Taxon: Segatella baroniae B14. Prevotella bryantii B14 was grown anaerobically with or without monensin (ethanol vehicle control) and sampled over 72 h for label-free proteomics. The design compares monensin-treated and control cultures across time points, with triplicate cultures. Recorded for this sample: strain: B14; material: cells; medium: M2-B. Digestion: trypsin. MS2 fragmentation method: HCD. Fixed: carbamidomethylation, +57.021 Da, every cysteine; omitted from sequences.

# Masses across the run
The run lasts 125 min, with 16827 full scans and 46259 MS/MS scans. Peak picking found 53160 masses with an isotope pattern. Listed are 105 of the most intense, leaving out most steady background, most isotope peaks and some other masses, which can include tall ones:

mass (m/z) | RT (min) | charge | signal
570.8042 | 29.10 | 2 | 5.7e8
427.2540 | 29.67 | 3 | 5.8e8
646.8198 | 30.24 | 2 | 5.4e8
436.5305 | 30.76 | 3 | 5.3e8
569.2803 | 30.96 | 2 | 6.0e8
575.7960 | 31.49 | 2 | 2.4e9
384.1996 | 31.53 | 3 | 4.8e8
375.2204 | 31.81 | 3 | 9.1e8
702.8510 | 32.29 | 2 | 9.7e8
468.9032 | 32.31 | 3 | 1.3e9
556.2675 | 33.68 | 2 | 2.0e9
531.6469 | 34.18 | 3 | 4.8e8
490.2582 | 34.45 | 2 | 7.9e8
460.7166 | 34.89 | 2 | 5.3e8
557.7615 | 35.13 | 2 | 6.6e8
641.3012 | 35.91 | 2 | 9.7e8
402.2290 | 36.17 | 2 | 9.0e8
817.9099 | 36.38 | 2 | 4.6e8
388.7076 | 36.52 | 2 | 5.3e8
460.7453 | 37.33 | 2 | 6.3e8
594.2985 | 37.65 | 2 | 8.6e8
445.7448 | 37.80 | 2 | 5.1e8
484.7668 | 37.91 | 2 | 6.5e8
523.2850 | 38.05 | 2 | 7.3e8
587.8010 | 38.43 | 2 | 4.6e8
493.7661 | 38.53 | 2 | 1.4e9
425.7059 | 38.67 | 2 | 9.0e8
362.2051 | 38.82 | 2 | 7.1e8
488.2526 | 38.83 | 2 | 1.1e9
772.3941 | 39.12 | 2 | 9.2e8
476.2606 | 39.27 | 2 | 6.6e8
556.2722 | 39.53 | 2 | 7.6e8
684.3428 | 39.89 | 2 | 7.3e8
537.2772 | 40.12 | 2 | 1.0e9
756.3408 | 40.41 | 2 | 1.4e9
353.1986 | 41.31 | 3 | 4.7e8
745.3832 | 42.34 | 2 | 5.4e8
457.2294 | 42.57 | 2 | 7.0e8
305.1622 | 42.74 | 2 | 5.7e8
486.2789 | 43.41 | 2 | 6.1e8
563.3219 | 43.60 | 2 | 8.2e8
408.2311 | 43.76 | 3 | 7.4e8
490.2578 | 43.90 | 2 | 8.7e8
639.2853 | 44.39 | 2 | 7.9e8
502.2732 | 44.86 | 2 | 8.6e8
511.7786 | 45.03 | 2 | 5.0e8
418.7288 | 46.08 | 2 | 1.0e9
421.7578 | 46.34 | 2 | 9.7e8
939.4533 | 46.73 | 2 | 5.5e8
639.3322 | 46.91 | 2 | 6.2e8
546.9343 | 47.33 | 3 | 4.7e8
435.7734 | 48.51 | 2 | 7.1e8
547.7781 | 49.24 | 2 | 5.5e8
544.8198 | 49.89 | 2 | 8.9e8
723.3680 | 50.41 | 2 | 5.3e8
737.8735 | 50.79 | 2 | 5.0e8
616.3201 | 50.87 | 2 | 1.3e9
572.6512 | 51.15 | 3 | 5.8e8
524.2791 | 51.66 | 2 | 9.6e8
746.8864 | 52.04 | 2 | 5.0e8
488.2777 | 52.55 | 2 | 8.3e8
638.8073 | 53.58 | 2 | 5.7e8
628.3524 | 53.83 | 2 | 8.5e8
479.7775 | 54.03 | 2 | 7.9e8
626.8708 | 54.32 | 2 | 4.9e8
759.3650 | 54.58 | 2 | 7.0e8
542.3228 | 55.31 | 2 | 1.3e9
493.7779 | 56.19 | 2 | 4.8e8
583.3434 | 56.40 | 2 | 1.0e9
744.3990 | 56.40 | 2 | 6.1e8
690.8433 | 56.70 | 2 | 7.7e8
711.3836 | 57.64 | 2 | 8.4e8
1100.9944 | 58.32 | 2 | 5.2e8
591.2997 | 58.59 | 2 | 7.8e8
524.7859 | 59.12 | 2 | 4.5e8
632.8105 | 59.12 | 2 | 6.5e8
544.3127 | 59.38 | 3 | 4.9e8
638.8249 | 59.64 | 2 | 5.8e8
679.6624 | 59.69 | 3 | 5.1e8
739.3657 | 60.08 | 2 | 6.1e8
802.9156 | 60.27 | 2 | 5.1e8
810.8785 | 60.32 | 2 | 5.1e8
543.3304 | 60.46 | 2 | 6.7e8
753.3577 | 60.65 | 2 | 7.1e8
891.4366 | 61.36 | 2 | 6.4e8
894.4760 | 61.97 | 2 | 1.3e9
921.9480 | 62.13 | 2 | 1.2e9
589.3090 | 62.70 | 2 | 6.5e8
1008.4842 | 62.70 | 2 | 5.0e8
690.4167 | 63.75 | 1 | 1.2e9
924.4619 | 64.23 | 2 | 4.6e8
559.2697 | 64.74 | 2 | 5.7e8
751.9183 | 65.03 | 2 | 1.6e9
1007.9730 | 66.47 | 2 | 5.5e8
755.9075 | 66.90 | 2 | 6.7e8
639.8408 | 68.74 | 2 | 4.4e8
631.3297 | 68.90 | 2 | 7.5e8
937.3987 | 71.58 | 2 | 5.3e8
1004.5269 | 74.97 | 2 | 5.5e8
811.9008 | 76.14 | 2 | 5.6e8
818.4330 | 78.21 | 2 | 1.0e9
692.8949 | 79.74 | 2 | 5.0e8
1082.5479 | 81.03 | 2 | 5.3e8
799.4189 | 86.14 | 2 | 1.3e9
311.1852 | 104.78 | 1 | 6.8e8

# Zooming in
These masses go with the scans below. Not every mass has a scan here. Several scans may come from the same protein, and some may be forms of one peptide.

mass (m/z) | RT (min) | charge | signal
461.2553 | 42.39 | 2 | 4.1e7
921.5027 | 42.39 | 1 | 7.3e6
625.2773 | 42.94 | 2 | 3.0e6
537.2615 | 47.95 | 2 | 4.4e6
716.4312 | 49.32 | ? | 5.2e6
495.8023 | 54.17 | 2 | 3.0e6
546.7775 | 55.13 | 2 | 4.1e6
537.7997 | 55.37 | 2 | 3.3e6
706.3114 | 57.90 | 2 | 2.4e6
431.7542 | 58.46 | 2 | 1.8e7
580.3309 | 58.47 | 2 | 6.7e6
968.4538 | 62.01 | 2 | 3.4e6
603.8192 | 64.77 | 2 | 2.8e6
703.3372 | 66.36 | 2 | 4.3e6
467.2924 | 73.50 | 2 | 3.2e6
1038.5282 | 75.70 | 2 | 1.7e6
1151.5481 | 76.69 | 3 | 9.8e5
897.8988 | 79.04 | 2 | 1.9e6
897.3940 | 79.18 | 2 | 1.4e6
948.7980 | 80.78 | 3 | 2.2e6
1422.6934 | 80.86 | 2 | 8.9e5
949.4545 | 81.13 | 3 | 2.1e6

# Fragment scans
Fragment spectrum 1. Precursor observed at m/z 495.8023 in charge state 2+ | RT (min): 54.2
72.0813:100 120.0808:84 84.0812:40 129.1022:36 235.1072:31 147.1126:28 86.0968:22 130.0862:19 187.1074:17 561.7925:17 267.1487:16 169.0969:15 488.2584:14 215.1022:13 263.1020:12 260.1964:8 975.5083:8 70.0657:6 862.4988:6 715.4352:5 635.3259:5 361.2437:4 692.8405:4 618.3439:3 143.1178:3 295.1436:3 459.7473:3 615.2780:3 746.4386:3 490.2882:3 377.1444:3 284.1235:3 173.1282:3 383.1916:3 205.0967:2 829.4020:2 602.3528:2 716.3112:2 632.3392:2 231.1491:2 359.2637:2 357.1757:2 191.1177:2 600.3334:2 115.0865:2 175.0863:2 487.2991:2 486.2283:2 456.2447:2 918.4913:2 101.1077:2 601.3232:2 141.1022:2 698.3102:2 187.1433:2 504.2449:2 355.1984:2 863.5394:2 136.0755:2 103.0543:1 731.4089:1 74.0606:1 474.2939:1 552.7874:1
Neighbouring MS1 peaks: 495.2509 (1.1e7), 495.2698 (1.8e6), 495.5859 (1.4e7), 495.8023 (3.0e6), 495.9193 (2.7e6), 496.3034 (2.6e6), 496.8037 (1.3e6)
Match: KFLQDVLK
Confidence in the match: firm
Protein: Fibronectin type III domain protein (PBR_2610, D8DYW5, Segatella baroniae)
Peak identities:
147.11	y1
260.20	y2
359.26	y3
474.29	y4
602.35	y5
715.44	y6
862.50	y7
632.34	b5
731.41	b6
129.10	y1-H2O
130.09	y1-NH3
101.11	a1
357.18	LQD internal
456.24	LQDV internal
504.24	FLQD internal
72.08	imm. V
84.08	imm. K-NH3
86.10	imm. L/I
120.08	imm. F
Likely co-fragmented peptide: VDFFGGDKQETIK/3 at m/z 495.25, with b2 215.10, y3 361.24, y4 490.29, y5 618.34, y6 746.44, y8 918.49, y9 975.51

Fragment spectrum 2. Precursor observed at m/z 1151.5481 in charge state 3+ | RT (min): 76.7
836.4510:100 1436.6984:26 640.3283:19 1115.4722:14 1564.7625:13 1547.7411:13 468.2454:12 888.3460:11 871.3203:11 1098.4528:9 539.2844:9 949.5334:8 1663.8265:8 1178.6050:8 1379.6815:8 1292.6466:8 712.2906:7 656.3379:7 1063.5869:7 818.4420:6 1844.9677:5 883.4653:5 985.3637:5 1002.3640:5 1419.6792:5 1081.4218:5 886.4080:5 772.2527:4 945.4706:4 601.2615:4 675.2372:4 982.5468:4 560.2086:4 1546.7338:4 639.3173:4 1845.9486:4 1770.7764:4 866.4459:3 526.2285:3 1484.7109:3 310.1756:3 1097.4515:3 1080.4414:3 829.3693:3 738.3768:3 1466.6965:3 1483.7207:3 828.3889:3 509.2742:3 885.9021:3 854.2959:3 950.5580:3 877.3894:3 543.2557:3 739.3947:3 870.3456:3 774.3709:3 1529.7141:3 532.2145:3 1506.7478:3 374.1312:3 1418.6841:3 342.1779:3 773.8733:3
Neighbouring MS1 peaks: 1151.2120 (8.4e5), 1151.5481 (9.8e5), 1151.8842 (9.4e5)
Match: no peptide assigned

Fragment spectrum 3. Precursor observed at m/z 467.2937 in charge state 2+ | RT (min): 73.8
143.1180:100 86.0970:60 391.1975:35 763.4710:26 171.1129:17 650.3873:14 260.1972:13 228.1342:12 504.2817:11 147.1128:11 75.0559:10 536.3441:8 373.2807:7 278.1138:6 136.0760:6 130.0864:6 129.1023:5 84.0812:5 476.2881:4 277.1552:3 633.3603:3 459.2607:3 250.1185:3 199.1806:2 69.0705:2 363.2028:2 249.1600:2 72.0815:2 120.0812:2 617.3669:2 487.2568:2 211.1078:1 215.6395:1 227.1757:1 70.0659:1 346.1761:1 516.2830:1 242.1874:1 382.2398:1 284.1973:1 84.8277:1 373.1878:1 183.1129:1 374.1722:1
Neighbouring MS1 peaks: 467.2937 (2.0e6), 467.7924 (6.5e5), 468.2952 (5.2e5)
Match: GILNYIIK
Confidence in the match: firm
Protein: Fibronectin type III domain protein (PBR_2610, D8DYW5, Segatella baroniae)
Peak identities:
147.11	y1
260.20	y2
373.28	y3
536.34	y4
650.39	y5
763.47	y6
382.24	y6++
171.11	b2
284.20	b3
129.10	y1-H2O
130.09	y1-NH3
242.19	y2-H2O
633.36	y5-NH3
143.12	a2
199.18	IL-CO internal
227.18	IL internal
228.13	LN internal
249.16	YI-CO internal
250.12	NY-CO internal
277.16	YI internal
278.11	NY internal
391.20	LNY internal
504.28	ILNY internal
84.08	imm. K-NH3
86.10	imm. L/I
136.08	imm. Y

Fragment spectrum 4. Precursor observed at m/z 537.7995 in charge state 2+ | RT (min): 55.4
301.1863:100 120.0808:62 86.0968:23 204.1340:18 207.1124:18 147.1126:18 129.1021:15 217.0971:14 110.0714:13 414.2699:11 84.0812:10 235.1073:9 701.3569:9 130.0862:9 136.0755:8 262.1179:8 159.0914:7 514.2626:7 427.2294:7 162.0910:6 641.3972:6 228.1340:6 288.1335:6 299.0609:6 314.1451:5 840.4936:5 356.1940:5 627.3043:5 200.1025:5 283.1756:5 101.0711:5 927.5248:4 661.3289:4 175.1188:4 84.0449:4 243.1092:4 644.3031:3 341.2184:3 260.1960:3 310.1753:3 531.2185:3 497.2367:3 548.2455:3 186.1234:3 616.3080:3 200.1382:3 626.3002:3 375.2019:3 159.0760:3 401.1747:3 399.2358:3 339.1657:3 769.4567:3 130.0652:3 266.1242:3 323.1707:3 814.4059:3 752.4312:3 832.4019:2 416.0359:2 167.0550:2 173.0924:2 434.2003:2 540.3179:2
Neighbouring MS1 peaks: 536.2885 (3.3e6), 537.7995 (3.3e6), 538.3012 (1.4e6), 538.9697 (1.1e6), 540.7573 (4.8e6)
Match: FSAQNIIPGK
Confidence in the match: firm
Protein: Uncharacterized protein (PBR_0494, D8DT00, Segatella baroniae)
Peak identities:
147.11	y1
204.13	y2
301.19	y3
414.27	y4
641.40	y6
769.46	y7
840.49	y8
927.52	y9
235.11	b2
434.20	b4
548.25	b5
661.33	b6
129.10	y1-H2O
130.09	y1-NH3
186.12	y2-H2O
283.18	y3-H2O
752.43	y7-NH3
217.10	b2-H2O
288.13	b3-H2O
531.22	b5-NH3
644.30	b6-NH3
207.11	a2
159.08	SA internal
200.10	AQ internal
200.14	NI-CO internal
228.13	NI internal
243.11	QN internal
314.15	AQN internal
341.22	NII internal
356.19	QNI internal
401.17	SAQN internal
427.23	AQNI internal
84.04	imm. Q-NH3
84.08	imm. K-NH3
86.10	imm. L/I
101.07	imm. Q
120.08	imm. F

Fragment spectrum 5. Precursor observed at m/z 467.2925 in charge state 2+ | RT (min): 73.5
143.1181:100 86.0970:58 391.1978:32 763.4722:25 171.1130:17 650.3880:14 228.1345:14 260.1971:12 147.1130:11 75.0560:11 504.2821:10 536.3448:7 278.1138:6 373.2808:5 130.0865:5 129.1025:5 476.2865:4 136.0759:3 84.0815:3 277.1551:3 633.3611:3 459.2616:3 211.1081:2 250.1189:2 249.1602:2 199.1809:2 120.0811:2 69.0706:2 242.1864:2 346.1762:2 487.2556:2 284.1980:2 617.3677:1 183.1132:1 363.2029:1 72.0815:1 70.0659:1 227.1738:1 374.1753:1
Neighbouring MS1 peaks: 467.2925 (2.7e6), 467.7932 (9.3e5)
Same precursor as scan 3 and at about the same time. Recurring here: scan 3's b2, b3, y1, y2, y3, y4, y5 and y6.
Match: GILNYIIK
Confidence in the match: firm
Protein: Fibronectin type III domain protein (PBR_2610, D8DYW5, Segatella baroniae)
Peak identities:
147.11	y1
260.20	y2
373.28	y3
536.34	y4
650.39	y5
763.47	y6
171.11	b2
284.20	b3
129.10	y1-H2O
130.09	y1-NH3
242.19	y2-H2O
633.36	y5-NH3
143.12	a2
199.18	IL-CO internal
227.17	IL internal
228.13	LN internal
249.16	YI-CO internal
250.12	NY-CO internal
277.16	YI internal
278.11	NY internal
391.20	LNY internal
504.28	ILNY internal
84.08	imm. K-NH3
86.10	imm. L/I
136.08	imm. Y

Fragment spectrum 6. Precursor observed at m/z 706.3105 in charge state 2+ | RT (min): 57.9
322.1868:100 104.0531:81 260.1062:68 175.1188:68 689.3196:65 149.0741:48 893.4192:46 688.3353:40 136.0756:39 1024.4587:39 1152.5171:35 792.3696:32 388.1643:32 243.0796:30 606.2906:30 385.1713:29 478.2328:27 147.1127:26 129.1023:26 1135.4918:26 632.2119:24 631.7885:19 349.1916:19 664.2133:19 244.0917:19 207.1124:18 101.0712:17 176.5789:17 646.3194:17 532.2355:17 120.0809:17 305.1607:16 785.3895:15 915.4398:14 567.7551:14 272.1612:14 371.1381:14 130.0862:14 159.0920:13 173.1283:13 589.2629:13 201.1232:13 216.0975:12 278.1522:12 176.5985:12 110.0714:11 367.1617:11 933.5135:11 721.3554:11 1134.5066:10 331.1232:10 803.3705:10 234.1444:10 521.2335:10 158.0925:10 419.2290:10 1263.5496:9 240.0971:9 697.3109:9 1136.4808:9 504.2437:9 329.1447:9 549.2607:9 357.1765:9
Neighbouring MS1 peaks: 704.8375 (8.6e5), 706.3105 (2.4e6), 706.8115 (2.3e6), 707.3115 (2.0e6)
Match: MQQMTWQEAMK
Confidence in the match: firm
Protein: Aspartate--tRNA ligase (aspS, D8DYU1, Segatella baroniae)
Peak identities:
147.11	y1
278.15	y2
349.19	y3
478.23	y4
606.29	y5
792.37	y6
893.42	y7
1024.46	y8
1152.52	y9
260.11	b2
388.16	b3
129.10	y1-H2O
130.09	y1-NH3
589.26	y5-NH3
1134.51	y9-H2O
1135.49	y9-NH3
567.76	y9-H2O++
1263.55	y10-NH3
631.79	y10-H2O++
243.08	b2-NH3
371.14	b3-NH3
697.31	prec-H2O++
329.14	QEA internal
101.07	imm. Q
104.05	imm. M
159.09	imm. W

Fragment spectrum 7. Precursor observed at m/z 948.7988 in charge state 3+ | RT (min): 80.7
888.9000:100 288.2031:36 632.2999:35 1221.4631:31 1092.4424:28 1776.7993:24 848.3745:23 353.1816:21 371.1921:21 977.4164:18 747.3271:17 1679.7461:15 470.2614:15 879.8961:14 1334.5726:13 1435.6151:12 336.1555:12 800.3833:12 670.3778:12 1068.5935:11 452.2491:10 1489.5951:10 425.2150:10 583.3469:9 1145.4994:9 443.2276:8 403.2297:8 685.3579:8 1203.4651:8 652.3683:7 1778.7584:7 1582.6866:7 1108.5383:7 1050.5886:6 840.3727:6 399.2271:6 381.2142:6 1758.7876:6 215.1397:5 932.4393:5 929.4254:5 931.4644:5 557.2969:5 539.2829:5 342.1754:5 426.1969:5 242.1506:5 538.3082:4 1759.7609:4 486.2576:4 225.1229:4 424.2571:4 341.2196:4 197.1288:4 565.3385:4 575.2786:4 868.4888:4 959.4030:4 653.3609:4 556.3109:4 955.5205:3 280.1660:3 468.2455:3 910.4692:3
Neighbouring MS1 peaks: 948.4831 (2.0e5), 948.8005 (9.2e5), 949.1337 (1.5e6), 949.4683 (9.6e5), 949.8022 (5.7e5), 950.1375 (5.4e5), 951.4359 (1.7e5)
Match: ELQVLSPSLTPPFTIEDETDGGDDLR
Confidence in the match: firm
Protein: Aspartate--tRNA ligase (aspS, D8DYU1, Segatella baroniae)
Peak identities:
288.20	y2
403.23	y3
575.28	y5
632.30	y6
747.33	y7
848.37	y8
977.42	y9
1092.44	y10
1334.57	y12
1435.62	y13
1582.69	y14
1679.75	y15
840.37	y15++
1776.80	y16
888.90	y16++
371.19	b3
470.26	b4
583.35	b5
670.38	b6
1068.59	b10
959.40	y9-H2O
1203.47	y11-H2O
1758.79	y16-H2O
1759.76	y16-NH3
879.90	y16-H2O++
225.12	b2-H2O
353.18	b3-H2O
452.25	b4-H2O
565.34	b5-H2O
652.37	b6-H2O
1050.59	b10-H2O
215.14	a2
242.15	LQ internal
341.22	LQV internal
399.23	PSLT internal
443.23	TPPF internal
556.31	PPFTI internal
685.36	PPFTIE internal

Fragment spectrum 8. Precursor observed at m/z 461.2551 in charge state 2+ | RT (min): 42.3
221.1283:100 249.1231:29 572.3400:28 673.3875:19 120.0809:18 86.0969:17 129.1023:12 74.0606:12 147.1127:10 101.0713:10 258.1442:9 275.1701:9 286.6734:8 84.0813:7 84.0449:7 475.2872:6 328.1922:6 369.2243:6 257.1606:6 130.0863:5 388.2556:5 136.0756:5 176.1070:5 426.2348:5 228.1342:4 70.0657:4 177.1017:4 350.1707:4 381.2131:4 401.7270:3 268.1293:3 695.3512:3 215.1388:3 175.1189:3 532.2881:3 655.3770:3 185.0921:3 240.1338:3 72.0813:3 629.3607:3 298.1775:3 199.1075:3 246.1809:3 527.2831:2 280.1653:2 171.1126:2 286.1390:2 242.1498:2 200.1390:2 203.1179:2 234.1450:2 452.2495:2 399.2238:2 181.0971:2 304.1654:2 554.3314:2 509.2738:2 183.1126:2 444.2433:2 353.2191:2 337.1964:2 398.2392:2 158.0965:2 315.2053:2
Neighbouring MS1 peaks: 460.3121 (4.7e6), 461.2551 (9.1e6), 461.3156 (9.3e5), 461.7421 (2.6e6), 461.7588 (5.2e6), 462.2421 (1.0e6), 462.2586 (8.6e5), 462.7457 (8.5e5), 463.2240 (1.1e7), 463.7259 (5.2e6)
Match: TFTPSIQK
Confidence in the match: firm
Protein: Fibronectin type III domain protein (PBR_2610, D8DYW5, Segatella baroniae)
Peak identities:
147.11	y1
275.17	y2
388.26	y3
475.29	y4
572.34	y5
286.67	y5++
673.39	y6
337.20	y6++
249.12	b2
350.17	b3
129.10	y1-H2O
130.09	y1-NH3
257.16	y2-H2O
258.14	y2-NH3
554.33	y5-H2O
655.38	y6-H2O
328.19	y6-H2O++
401.73	y7-H2O++
74.06	a1
221.13	a2
452.25	prec-H2O++
171.11	TP-CO internal
181.10	TP-H2O internal
185.09	PS internal
199.11	TP internal
242.15	IQ internal
268.13	TPS-H2O internal
280.17	PSI-H2O internal
286.14	TPS internal
298.18	PSI internal
399.22	TPSI internal
426.23	PSIQ internal
70.07	imm. P
84.04	imm. Q-NH3
84.08	imm. K-NH3
86.10	imm. L/I
101.07	imm. Q
120.08	imm. F

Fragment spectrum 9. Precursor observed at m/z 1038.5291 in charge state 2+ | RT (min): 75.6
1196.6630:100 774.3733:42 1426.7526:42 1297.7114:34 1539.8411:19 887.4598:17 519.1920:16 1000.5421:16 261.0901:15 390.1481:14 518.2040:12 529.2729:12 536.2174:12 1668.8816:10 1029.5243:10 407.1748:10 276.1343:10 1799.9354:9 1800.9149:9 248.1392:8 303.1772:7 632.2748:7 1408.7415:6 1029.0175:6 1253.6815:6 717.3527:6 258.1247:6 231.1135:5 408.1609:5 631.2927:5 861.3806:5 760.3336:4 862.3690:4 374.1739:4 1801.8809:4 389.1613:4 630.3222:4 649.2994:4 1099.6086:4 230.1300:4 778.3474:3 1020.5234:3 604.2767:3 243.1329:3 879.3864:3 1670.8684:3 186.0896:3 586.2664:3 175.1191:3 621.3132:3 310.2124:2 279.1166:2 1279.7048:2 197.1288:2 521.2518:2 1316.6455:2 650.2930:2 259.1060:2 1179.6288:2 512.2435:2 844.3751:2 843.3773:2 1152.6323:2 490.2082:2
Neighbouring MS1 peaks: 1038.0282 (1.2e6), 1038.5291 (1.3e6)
Match: QFMEIETPVLIGSTPEGAR as its M+1 isotope
Confidence in the match: firm
Protein: Aspartate--tRNA ligase (aspS, D8DYU1, Segatella baroniae)
Peak identities:
175.12	y1
303.18	y3
529.27	y5
630.32	y6
717.35	y7
774.37	y8
887.46	y9
1000.54	y10
1099.61	y11
1196.66	y12
1297.71	y13
1426.75	y14
1539.84	y15
1668.88	y16
1799.94	y17
276.13	b2
407.17	b3
536.22	b4
649.30	b5
778.35	b6
879.39	b7
512.24	y5-NH3
1179.63	y12-NH3
1279.70	y13-H2O
1408.74	y14-H2O
258.12	b2-H2O
259.11	b2-NH3
389.16	b3-H2O
390.15	b3-NH3
518.20	b4-H2O
519.19	b4-NH3
631.29	b5-H2O
632.27	b5-NH3
760.33	b6-H2O
861.38	b7-H2O
862.37	b7-NH3
248.14	a2
1029.02	prec-H2O++
197.13	PV internal
243.13	EI internal
261.09	ME internal
279.12	FM internal
310.21	PVL internal
374.17	MEI internal
408.16	FME internal
1029.52	prec-H2O++ isotope

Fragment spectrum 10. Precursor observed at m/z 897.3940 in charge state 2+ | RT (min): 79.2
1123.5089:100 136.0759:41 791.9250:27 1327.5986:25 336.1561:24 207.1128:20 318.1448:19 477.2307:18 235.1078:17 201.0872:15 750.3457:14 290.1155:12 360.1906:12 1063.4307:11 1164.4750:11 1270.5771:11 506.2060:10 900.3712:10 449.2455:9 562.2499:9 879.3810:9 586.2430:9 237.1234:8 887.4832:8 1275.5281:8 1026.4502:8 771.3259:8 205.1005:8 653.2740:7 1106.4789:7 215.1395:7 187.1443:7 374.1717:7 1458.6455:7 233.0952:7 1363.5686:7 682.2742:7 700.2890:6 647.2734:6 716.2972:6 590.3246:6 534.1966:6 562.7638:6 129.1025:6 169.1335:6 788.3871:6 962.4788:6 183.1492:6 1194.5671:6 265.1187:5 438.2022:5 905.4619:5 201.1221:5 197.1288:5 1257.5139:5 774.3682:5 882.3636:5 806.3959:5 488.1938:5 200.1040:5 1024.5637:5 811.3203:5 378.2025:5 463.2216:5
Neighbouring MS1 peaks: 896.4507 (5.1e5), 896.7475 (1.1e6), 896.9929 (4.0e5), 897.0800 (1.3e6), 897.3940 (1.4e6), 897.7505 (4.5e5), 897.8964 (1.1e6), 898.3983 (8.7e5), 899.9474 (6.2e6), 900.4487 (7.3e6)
Match: SFTMGFPFECISNEK
Confidence in the match: firm
Protein: Fibronectin type III domain protein (PBR_2610, D8DYW5, Segatella baroniae)
Peak identities:
477.23	y4
750.35	y6
879.38	y7
1026.45	y8
1123.51	y9
1270.58	y10
1327.60	y11
1458.65	y12
235.11	b2
336.16	b3
129.10	y1-H2O
1106.48	y9-NH3
318.14	b3-H2O
506.21	b5-H2O
653.27	b6-H2O
207.11	a2
201.12	IS internal
205.10	TM-CO internal
233.10	TM internal
290.12	TMG internal
374.17	PFE internal

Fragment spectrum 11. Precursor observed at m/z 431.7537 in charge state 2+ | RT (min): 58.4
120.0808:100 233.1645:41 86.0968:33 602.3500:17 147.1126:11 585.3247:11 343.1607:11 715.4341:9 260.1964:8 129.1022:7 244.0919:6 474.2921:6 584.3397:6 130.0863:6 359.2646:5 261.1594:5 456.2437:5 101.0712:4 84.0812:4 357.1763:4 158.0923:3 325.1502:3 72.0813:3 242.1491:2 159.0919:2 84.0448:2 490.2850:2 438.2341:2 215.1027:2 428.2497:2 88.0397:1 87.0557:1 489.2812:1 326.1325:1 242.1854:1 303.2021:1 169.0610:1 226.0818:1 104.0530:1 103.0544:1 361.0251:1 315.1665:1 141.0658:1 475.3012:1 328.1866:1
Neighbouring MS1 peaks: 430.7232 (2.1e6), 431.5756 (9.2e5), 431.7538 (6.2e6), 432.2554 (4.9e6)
Relative to scan 1, the neutral mass is about 128.10 Da lighter. Shared peaks include that scan's y1, y2, y3, y4, y5 and y6.
Match: FLQDVLK
Confidence in the match: firm
Protein: Fibronectin type III domain protein (PBR_2610, D8DYW5, Segatella baroniae)
Peak identities:
147.11	y1
260.20	y2
359.26	y3
474.29	y4
602.35	y5
715.43	y6
261.16	b2
129.10	y1-H2O
130.09	y1-NH3
242.19	y2-H2O
584.34	y5-H2O
585.32	y5-NH3
233.16	a2
215.10	DV internal
242.15	LQ internal
244.09	QD internal
328.19	DVL internal
343.16	QDV internal
357.18	LQD internal
456.24	LQDV internal
72.08	imm. V
84.04	imm. Q-NH3
84.08	imm. K-NH3
86.10	imm. L/I
88.04	imm. D
101.07	imm. Q
120.08	imm. F

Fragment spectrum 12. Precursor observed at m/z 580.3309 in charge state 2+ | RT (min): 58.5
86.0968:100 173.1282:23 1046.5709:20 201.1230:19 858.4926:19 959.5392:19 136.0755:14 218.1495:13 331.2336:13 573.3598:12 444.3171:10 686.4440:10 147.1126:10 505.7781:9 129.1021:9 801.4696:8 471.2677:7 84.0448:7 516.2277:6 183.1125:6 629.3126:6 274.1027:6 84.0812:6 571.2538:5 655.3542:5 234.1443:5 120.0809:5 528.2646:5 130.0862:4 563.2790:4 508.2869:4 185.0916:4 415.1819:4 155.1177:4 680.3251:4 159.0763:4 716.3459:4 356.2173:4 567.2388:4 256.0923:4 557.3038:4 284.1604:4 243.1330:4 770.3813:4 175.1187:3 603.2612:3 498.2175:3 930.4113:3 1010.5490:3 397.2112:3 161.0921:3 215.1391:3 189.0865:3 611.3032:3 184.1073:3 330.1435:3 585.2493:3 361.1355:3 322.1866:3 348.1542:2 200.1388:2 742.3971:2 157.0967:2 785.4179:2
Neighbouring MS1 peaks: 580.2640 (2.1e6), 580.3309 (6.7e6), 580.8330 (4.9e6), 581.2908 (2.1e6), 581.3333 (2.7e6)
Match: ISTGDIEIIAK
Confidence in the match: firm
Protein: Aspartate--tRNA ligase (aspS, D8DYU1, Segatella baroniae)
Peak identities:
147.11	y1
218.15	y2
331.23	y3
444.32	y4
573.36	y5
686.44	y6
801.47	y7
858.49	y8
959.54	y9
1046.57	y10
201.12	b2
716.35	b7
129.10	y1-H2O
130.09	y1-NH3
200.14	y2-H2O
471.27	y9-H2O++
183.11	b2-H2O
284.16	b3-H2O
173.13	a2
159.08	TG internal
161.09	ST-CO internal
189.09	ST internal
215.14	IE-CO internal
243.13	IE internal
256.09	TGD-H2O internal
274.10	TGD internal
356.22	IEI internal
361.14	STGD internal
415.18	GDIE internal
84.04	imm. E-H2O
84.08	imm. K-NH3
86.10	imm. L/I
Likely co-fragmented peptide: QTCDFSVFR/2 at m/z 580.26, with y1 175.12, y2 322.19, y4 508.29, y5 655.35, y6 770.38, y7 930.41

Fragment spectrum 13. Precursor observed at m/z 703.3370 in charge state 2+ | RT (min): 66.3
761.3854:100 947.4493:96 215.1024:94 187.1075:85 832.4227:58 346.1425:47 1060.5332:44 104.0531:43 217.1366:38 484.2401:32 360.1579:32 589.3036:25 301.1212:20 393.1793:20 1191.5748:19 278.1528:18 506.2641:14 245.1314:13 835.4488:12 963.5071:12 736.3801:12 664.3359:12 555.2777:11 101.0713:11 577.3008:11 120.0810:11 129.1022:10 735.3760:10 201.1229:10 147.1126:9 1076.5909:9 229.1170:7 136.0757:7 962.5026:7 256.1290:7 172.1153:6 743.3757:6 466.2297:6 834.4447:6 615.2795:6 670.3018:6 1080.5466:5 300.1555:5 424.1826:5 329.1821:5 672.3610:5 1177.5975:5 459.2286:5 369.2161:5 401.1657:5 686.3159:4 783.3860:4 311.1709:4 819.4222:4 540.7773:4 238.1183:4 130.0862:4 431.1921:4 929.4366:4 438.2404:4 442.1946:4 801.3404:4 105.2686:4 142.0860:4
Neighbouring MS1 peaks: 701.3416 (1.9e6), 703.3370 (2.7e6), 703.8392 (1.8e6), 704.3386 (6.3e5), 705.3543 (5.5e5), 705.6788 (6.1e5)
Match: DVMLDAPSALDMK
Confidence in the match: firm
Protein: Aspartate--tRNA ligase (aspS, D8DYU1, Segatella baroniae)
Peak identities:
147.11	y1
278.15	y2
393.18	y3
506.26	y4
577.30	y5
664.34	y6
761.39	y7
832.42	y8
947.45	y9
1060.53	y10
1191.57	y11
215.10	b2
346.14	b3
459.23	b4
129.10	y1-H2O
130.09	y1-NH3
743.38	y7-H2O
929.44	y9-H2O
187.11	a2
201.12	LD-CO internal
217.14	ML-CO internal
229.12	LD internal
238.12	APS-H2O internal
245.13	ML internal
256.13	APS internal
300.16	LDA internal
360.16	MLD internal
431.19	MLDA internal
484.24	PSALD internal
615.28	PSALDM internal
104.05	imm. M

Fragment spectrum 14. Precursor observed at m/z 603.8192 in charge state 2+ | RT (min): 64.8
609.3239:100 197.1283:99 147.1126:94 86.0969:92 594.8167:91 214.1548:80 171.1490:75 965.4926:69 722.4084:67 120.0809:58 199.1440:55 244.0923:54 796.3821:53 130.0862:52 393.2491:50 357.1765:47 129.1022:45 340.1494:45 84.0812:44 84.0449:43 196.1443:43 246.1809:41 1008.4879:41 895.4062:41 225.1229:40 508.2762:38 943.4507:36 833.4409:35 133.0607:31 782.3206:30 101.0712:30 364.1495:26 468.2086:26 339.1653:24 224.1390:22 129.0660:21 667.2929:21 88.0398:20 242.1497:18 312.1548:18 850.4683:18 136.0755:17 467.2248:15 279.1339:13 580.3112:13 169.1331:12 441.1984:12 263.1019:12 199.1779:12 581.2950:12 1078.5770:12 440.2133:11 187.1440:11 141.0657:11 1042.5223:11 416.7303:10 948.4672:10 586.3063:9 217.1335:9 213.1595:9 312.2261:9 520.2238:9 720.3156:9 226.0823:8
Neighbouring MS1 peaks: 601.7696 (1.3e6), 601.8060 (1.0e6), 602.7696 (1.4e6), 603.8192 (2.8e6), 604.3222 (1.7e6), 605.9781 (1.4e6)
Match: QLDQLTDFVK
Confidence in the match: firm
Protein: Aspartate--tRNA ligase (aspS, D8DYU1, Segatella baroniae)
Peak identities:
147.11	y1
246.18	y2
393.25	y3
508.28	y4
609.32	y5
722.41	y6
850.47	y7
965.49	y8
1078.58	y9
242.15	b2
357.18	b3
129.10	y1-H2O
130.09	y1-NH3
833.44	y7-NH3
416.73	y7-H2O++
948.47	y8-NH3
224.14	b2-H2O
225.12	b2-NH3
339.17	b3-H2O
340.15	b3-NH3
467.22	b4-H2O
468.21	b4-NH3
580.31	b5-H2O
581.30	b5-NH3
796.38	b7-H2O
943.45	b8-H2O
1042.52	b9-H2O
101.07	a1
214.15	a2
594.82	prec-H2O++
244.09	DQ internal
263.10	DF internal
364.15	TDF internal
84.04	imm. Q-NH3
84.08	imm. K-NH3
86.10	imm. L/I
88.04	imm. D
120.08	imm. F

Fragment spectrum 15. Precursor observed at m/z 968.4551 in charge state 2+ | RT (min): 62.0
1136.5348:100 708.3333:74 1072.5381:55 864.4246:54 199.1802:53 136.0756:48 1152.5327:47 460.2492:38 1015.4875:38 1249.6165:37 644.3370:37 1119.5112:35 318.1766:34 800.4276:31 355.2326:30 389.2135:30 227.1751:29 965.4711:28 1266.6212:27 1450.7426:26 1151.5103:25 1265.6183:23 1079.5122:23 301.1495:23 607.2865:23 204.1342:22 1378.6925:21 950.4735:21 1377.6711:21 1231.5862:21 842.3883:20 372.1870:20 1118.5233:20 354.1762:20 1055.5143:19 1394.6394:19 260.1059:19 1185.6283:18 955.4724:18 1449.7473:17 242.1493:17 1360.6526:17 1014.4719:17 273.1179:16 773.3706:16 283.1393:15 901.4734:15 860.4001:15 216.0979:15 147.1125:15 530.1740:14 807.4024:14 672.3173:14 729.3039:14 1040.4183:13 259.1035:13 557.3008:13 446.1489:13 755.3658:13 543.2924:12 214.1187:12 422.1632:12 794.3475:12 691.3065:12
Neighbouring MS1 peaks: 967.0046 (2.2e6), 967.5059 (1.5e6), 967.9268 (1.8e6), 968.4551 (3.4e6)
Match: no peptide assigned

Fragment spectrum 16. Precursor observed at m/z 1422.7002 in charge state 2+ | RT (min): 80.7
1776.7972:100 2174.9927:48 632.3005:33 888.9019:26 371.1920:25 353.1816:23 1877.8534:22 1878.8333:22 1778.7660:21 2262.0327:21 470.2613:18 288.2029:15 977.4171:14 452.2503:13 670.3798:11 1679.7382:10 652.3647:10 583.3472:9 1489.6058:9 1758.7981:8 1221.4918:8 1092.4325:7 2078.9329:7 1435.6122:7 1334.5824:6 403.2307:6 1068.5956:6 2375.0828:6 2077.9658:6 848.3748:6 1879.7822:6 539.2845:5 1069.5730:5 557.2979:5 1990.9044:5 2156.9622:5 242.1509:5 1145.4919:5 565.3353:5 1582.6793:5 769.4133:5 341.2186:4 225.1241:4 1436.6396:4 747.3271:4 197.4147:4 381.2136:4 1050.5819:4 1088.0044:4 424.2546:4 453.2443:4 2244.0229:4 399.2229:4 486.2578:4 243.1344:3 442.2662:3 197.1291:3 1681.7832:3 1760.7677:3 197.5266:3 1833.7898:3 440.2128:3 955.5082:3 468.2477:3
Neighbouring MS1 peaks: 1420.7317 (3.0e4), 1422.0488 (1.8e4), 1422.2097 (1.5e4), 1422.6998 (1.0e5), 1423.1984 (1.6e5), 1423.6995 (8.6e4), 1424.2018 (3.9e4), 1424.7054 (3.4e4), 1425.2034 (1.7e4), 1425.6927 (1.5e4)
The same neutral mass as scan 7, in a different charge state and at about the same time. Shared peaks include that scan's y9, y10, y12, y13, y14, y15, y16 and y16++.
Match: ELQVLSPSLTPPFTIEDETDGGDDLR
Confidence in the match: good
Protein: Aspartate--tRNA ligase (aspS, D8DYU1, Segatella baroniae)
Peak identities:
288.20	y2
403.23	y3
632.30	y6
747.33	y7
848.37	y8
977.42	y9
1092.43	y10
1221.49	y11
1334.58	y12
1435.61	y13
1582.68	y14
1679.74	y15
1776.80	y16
888.90	y16++
1877.85	y17
1990.90	y18
2077.97	y19
2174.99	y20
1088.00	y20++
2262.03	y21
2375.08	y22
243.13	b2
371.19	b3
470.26	b4
583.35	b5
670.38	b6
1068.60	b10
1758.80	y16-H2O
2156.96	y20-H2O
2244.02	y21-H2O
225.12	b2-H2O
353.18	b3-H2O
452.25	b4-H2O
565.34	b5-H2O
652.36	b6-H2O
1050.58	b10-H2O
442.27	a4
242.15	LQ internal
341.22	LQV internal
399.22	PSLT internal

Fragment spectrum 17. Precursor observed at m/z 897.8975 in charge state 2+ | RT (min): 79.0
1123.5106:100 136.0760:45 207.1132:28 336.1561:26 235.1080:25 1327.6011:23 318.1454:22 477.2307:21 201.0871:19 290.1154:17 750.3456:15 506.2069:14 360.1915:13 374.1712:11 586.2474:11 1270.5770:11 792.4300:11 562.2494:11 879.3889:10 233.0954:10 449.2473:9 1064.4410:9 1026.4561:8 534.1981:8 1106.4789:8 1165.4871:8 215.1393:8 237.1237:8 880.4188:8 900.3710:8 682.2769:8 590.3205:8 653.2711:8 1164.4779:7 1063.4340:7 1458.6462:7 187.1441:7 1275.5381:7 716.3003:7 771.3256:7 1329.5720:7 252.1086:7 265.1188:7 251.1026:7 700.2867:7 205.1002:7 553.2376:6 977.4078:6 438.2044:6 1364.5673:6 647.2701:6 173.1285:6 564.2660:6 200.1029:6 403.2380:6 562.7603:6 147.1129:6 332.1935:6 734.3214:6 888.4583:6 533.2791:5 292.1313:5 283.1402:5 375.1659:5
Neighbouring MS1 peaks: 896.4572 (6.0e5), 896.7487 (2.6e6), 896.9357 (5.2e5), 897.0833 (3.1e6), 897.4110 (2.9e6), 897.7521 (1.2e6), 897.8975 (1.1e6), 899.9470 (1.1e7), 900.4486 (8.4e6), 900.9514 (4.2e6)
Match: SFTMGFPFECISNEK as its M+1 isotope
Confidence in the match: firm
Protein: Fibronectin type III domain protein (PBR_2610, D8DYW5, Segatella baroniae)
Peak identities:
147.11	y1
477.23	y4
590.32	y5
750.35	y6
879.39	y7
1026.46	y8
1123.51	y9
1270.58	y10
1327.60	y11
1458.65	y12
235.11	b2
336.16	b3
1106.48	y9-NH3
318.15	b3-H2O
506.21	b5-H2O
653.27	b6-H2O
207.11	a2
205.10	TM-CO internal
233.10	TM internal
290.12	TMG internal
374.17	PFE internal
534.20	PFEC internal
734.32	PFECIS internal

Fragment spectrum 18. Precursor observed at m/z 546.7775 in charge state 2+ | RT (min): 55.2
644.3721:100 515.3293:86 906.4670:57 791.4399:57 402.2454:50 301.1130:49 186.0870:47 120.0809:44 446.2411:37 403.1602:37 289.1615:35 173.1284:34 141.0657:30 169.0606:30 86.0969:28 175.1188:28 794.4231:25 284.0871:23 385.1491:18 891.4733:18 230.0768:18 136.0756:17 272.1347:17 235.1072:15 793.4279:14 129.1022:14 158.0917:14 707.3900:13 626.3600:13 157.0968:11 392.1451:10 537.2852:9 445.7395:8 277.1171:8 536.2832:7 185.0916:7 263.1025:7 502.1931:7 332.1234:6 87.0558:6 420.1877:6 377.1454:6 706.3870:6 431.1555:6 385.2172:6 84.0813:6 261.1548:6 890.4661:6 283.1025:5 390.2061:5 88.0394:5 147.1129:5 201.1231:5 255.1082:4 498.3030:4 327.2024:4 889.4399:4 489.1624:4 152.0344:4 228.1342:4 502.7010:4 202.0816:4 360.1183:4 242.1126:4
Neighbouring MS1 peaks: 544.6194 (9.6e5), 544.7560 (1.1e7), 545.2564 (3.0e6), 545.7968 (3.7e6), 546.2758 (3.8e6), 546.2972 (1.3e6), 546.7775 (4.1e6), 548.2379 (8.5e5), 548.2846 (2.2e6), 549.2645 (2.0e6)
Match: ANDFELINR as its M+1 isotope
Confidence in the match: firm
Protein: Uncharacterized protein (PBR_0494, D8DT00, Segatella baroniae)
Peak identities:
175.12	y1
289.16	y2
402.25	y3
515.33	y4
644.37	y5
791.44	y6
906.47	y7
186.09	b2
301.11	b3
272.13	y2-NH3
385.22	y3-NH3
498.30	y4-NH3
626.36	y5-H2O
889.44	y7-NH3
169.06	b2-NH3
283.10	b3-H2O
284.09	b3-NH3
431.16	b4-NH3
158.09	a2
202.08	ND-CO internal
228.13	IN internal
230.08	ND internal
235.11	DF-CO internal
263.10	DF internal
277.12	FE internal
377.15	NDF internal
392.15	DFE internal
86.10	imm. L/I
87.06	imm. N
88.04	imm. D
120.08	imm. F

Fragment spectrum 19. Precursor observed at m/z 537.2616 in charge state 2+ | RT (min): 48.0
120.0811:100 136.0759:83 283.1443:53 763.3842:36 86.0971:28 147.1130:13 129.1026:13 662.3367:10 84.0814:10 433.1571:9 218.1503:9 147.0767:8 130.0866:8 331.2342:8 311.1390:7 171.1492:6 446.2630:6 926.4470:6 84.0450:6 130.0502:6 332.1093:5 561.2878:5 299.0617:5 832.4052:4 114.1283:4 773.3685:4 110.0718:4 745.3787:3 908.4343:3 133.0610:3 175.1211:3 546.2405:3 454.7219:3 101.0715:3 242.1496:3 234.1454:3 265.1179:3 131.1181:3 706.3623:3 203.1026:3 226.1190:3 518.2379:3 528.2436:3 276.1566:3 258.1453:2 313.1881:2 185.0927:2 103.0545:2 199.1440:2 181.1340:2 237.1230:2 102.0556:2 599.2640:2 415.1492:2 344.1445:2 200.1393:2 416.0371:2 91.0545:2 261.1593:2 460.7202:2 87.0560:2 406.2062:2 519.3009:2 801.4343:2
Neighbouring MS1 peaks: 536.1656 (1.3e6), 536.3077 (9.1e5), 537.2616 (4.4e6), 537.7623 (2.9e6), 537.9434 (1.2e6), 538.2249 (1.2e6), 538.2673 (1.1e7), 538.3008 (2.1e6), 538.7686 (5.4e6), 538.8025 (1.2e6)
Match: FYTTDDLAK
Confidence in the match: firm
Protein: Aspartate--tRNA ligase (aspS, D8DYU1, Segatella baroniae)
Peak identities:
147.11	y1
218.15	y2
331.23	y3
446.26	y4
561.29	y5
662.34	y6
763.38	y7
926.45	y8
311.14	b2
129.10	y1-H2O
130.09	y1-NH3
200.14	y2-H2O
745.38	y7-H2O
908.43	y8-H2O
454.72	y8-H2O++
283.14	a2
185.09	TT-H2O internal
203.10	TT internal
237.12	YT-CO internal
265.12	YT internal
332.11	TDD internal
344.14	DDL internal
433.16	TTDD internal
84.08	imm. K-NH3
86.10	imm. L/I
120.08	imm. F
136.08	imm. Y

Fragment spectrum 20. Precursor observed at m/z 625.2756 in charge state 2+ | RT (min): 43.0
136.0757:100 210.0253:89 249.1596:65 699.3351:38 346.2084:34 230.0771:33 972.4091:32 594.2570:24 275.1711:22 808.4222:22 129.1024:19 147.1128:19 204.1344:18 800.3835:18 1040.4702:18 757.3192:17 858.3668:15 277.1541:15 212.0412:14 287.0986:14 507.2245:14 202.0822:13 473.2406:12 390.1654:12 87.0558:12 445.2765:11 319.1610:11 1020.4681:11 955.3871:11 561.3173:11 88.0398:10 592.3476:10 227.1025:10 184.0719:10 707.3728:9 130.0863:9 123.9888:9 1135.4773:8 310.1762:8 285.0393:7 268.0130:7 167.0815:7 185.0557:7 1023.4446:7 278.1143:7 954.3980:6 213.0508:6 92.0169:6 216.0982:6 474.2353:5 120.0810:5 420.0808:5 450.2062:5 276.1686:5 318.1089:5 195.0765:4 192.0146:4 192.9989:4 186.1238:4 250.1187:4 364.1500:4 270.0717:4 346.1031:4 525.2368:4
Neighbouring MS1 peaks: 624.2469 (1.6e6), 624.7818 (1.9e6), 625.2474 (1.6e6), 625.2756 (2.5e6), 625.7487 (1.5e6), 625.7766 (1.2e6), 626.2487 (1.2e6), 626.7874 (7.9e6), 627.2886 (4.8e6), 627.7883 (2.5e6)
Match: NDGYTPEYYK
Confidence in the match: good
Protein: Fibronectin type III domain protein (PBR_2610, D8DYW5, Segatella baroniae)
Peak identities:
147.11	y1
310.18	y2
473.24	y3
699.34	y5
800.38	y6
1020.47	y8
230.08	b2
287.10	b3
129.10	y1-H2O
130.09	y1-NH3
213.05	b2-NH3
270.07	b3-NH3
87.06	a1
202.08	a2
390.17	PEY internal
88.04	imm. D
136.08	imm. Y
Likely co-fragmented peptide: LYNTYSGMGDK/2 at m/z 624.78, with b2 277.15, y3 319.16, y5 507.22, y6 594.26, y7 757.32, y8 858.37, y9 972.41, y10 1135.48

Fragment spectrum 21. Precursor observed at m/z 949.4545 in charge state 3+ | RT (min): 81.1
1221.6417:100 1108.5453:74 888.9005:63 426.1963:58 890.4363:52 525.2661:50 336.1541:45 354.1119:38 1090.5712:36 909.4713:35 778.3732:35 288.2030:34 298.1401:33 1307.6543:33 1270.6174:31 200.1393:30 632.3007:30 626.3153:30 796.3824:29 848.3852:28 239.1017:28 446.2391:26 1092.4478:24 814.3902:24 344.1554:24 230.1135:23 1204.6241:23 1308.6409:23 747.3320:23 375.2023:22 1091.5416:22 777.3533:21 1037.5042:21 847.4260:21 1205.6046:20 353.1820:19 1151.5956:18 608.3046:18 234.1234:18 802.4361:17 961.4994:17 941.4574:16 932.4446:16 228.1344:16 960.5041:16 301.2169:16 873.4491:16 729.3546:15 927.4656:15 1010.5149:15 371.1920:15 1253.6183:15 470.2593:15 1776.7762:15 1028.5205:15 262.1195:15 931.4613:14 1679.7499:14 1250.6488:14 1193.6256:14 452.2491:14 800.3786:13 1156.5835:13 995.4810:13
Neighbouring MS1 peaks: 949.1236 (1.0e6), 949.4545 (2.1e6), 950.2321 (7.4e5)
Match: ELQVLSPSLTPPFTIEDETDGGDDLR as its M+2 isotope
Confidence in the match: good
Protein: Aspartate--tRNA ligase (aspS, D8DYU1, Segatella baroniae)
Peak identities:
288.20	y2
632.30	y6
747.33	y7
848.39	y8
1092.45	y10
1679.75	y15
1776.78	y16
888.90	y16++
371.19	b3
470.26	b4
353.18	b3-H2O
452.25	b4-H2O

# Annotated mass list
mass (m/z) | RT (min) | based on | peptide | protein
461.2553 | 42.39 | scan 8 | TFTPSIQK | Fibronectin type III domain protein (D8DYW5)
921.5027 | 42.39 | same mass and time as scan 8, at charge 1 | TFTPSIQK | Fibronectin type III domain protein (D8DYW5)
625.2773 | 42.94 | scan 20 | NDGYTPEYYK | Fibronectin type III domain protein (D8DYW5)
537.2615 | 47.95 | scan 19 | FYTTDDLAK | aspS
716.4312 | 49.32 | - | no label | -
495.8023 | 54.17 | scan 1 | KFLQDVLK | Fibronectin type III domain protein (D8DYW5)
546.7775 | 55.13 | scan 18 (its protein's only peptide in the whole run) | ANDFELINR as its M+1 isotope | Uncharacterized protein (D8DT00) (rests on one peptide)
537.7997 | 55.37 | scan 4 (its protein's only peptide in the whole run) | FSAQNIIPGK | Uncharacterized protein (D8DT00) (rests on one peptide)
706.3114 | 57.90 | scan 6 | MQQMTWQEAMK | aspS
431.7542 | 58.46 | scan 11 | FLQDVLK | Fibronectin type III domain protein (D8DYW5)
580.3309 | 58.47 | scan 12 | ISTGDIEIIAK | aspS
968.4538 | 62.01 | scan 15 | no label | -
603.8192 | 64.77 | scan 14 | QLDQLTDFVK | aspS
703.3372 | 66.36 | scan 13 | DVMLDAPSALDMK | aspS
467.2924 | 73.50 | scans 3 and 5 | GILNYIIK | Fibronectin type III domain protein (D8DYW5)
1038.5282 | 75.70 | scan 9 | QFMEIETPVLIGSTPEGAR as its M+1 isotope | aspS
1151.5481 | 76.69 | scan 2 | no label | -
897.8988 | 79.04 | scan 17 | SFTMGFPFECISNEK as its M+1 isotope | Fibronectin type III domain protein (D8DYW5)
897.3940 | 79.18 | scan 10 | SFTMGFPFECISNEK | Fibronectin type III domain protein (D8DYW5)
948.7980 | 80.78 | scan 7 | ELQVLSPSLTPPFTIEDETDGGDDLR | aspS
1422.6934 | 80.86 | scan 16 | ELQVLSPSLTPPFTIEDETDGGDDLR | aspS
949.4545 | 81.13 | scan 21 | ELQVLSPSLTPPFTIEDETDGGDDLR as its M+2 isotope | aspS

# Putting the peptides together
- Scans 1, 3, 5, 8, 10, 11, 17 and 20: 6 peptides of Fibronectin type III domain protein (PBR_2610, D8DYW5, Segatella baroniae). These scans cover residues 889-906, 936-943, 1013-1027 and 1035-1042 of its 1042 residues.
- Scans 4 and 18: 2 peptides of Uncharacterized protein (PBR_0494, D8DT00, Segatella baroniae). These scans cover residues 116-124 and 270-279 of its 423 residues.
- Scans 6, 7, 9, 12, 13, 14, 16, 19 and 21: 7 peptides of Aspartate--tRNA ligase (aspS, D8DYU1, Segatella baroniae). These scans cover residues 87-123, 158-176, 269-279, 330-339, 366-374 and 559-571 of its 586 residues.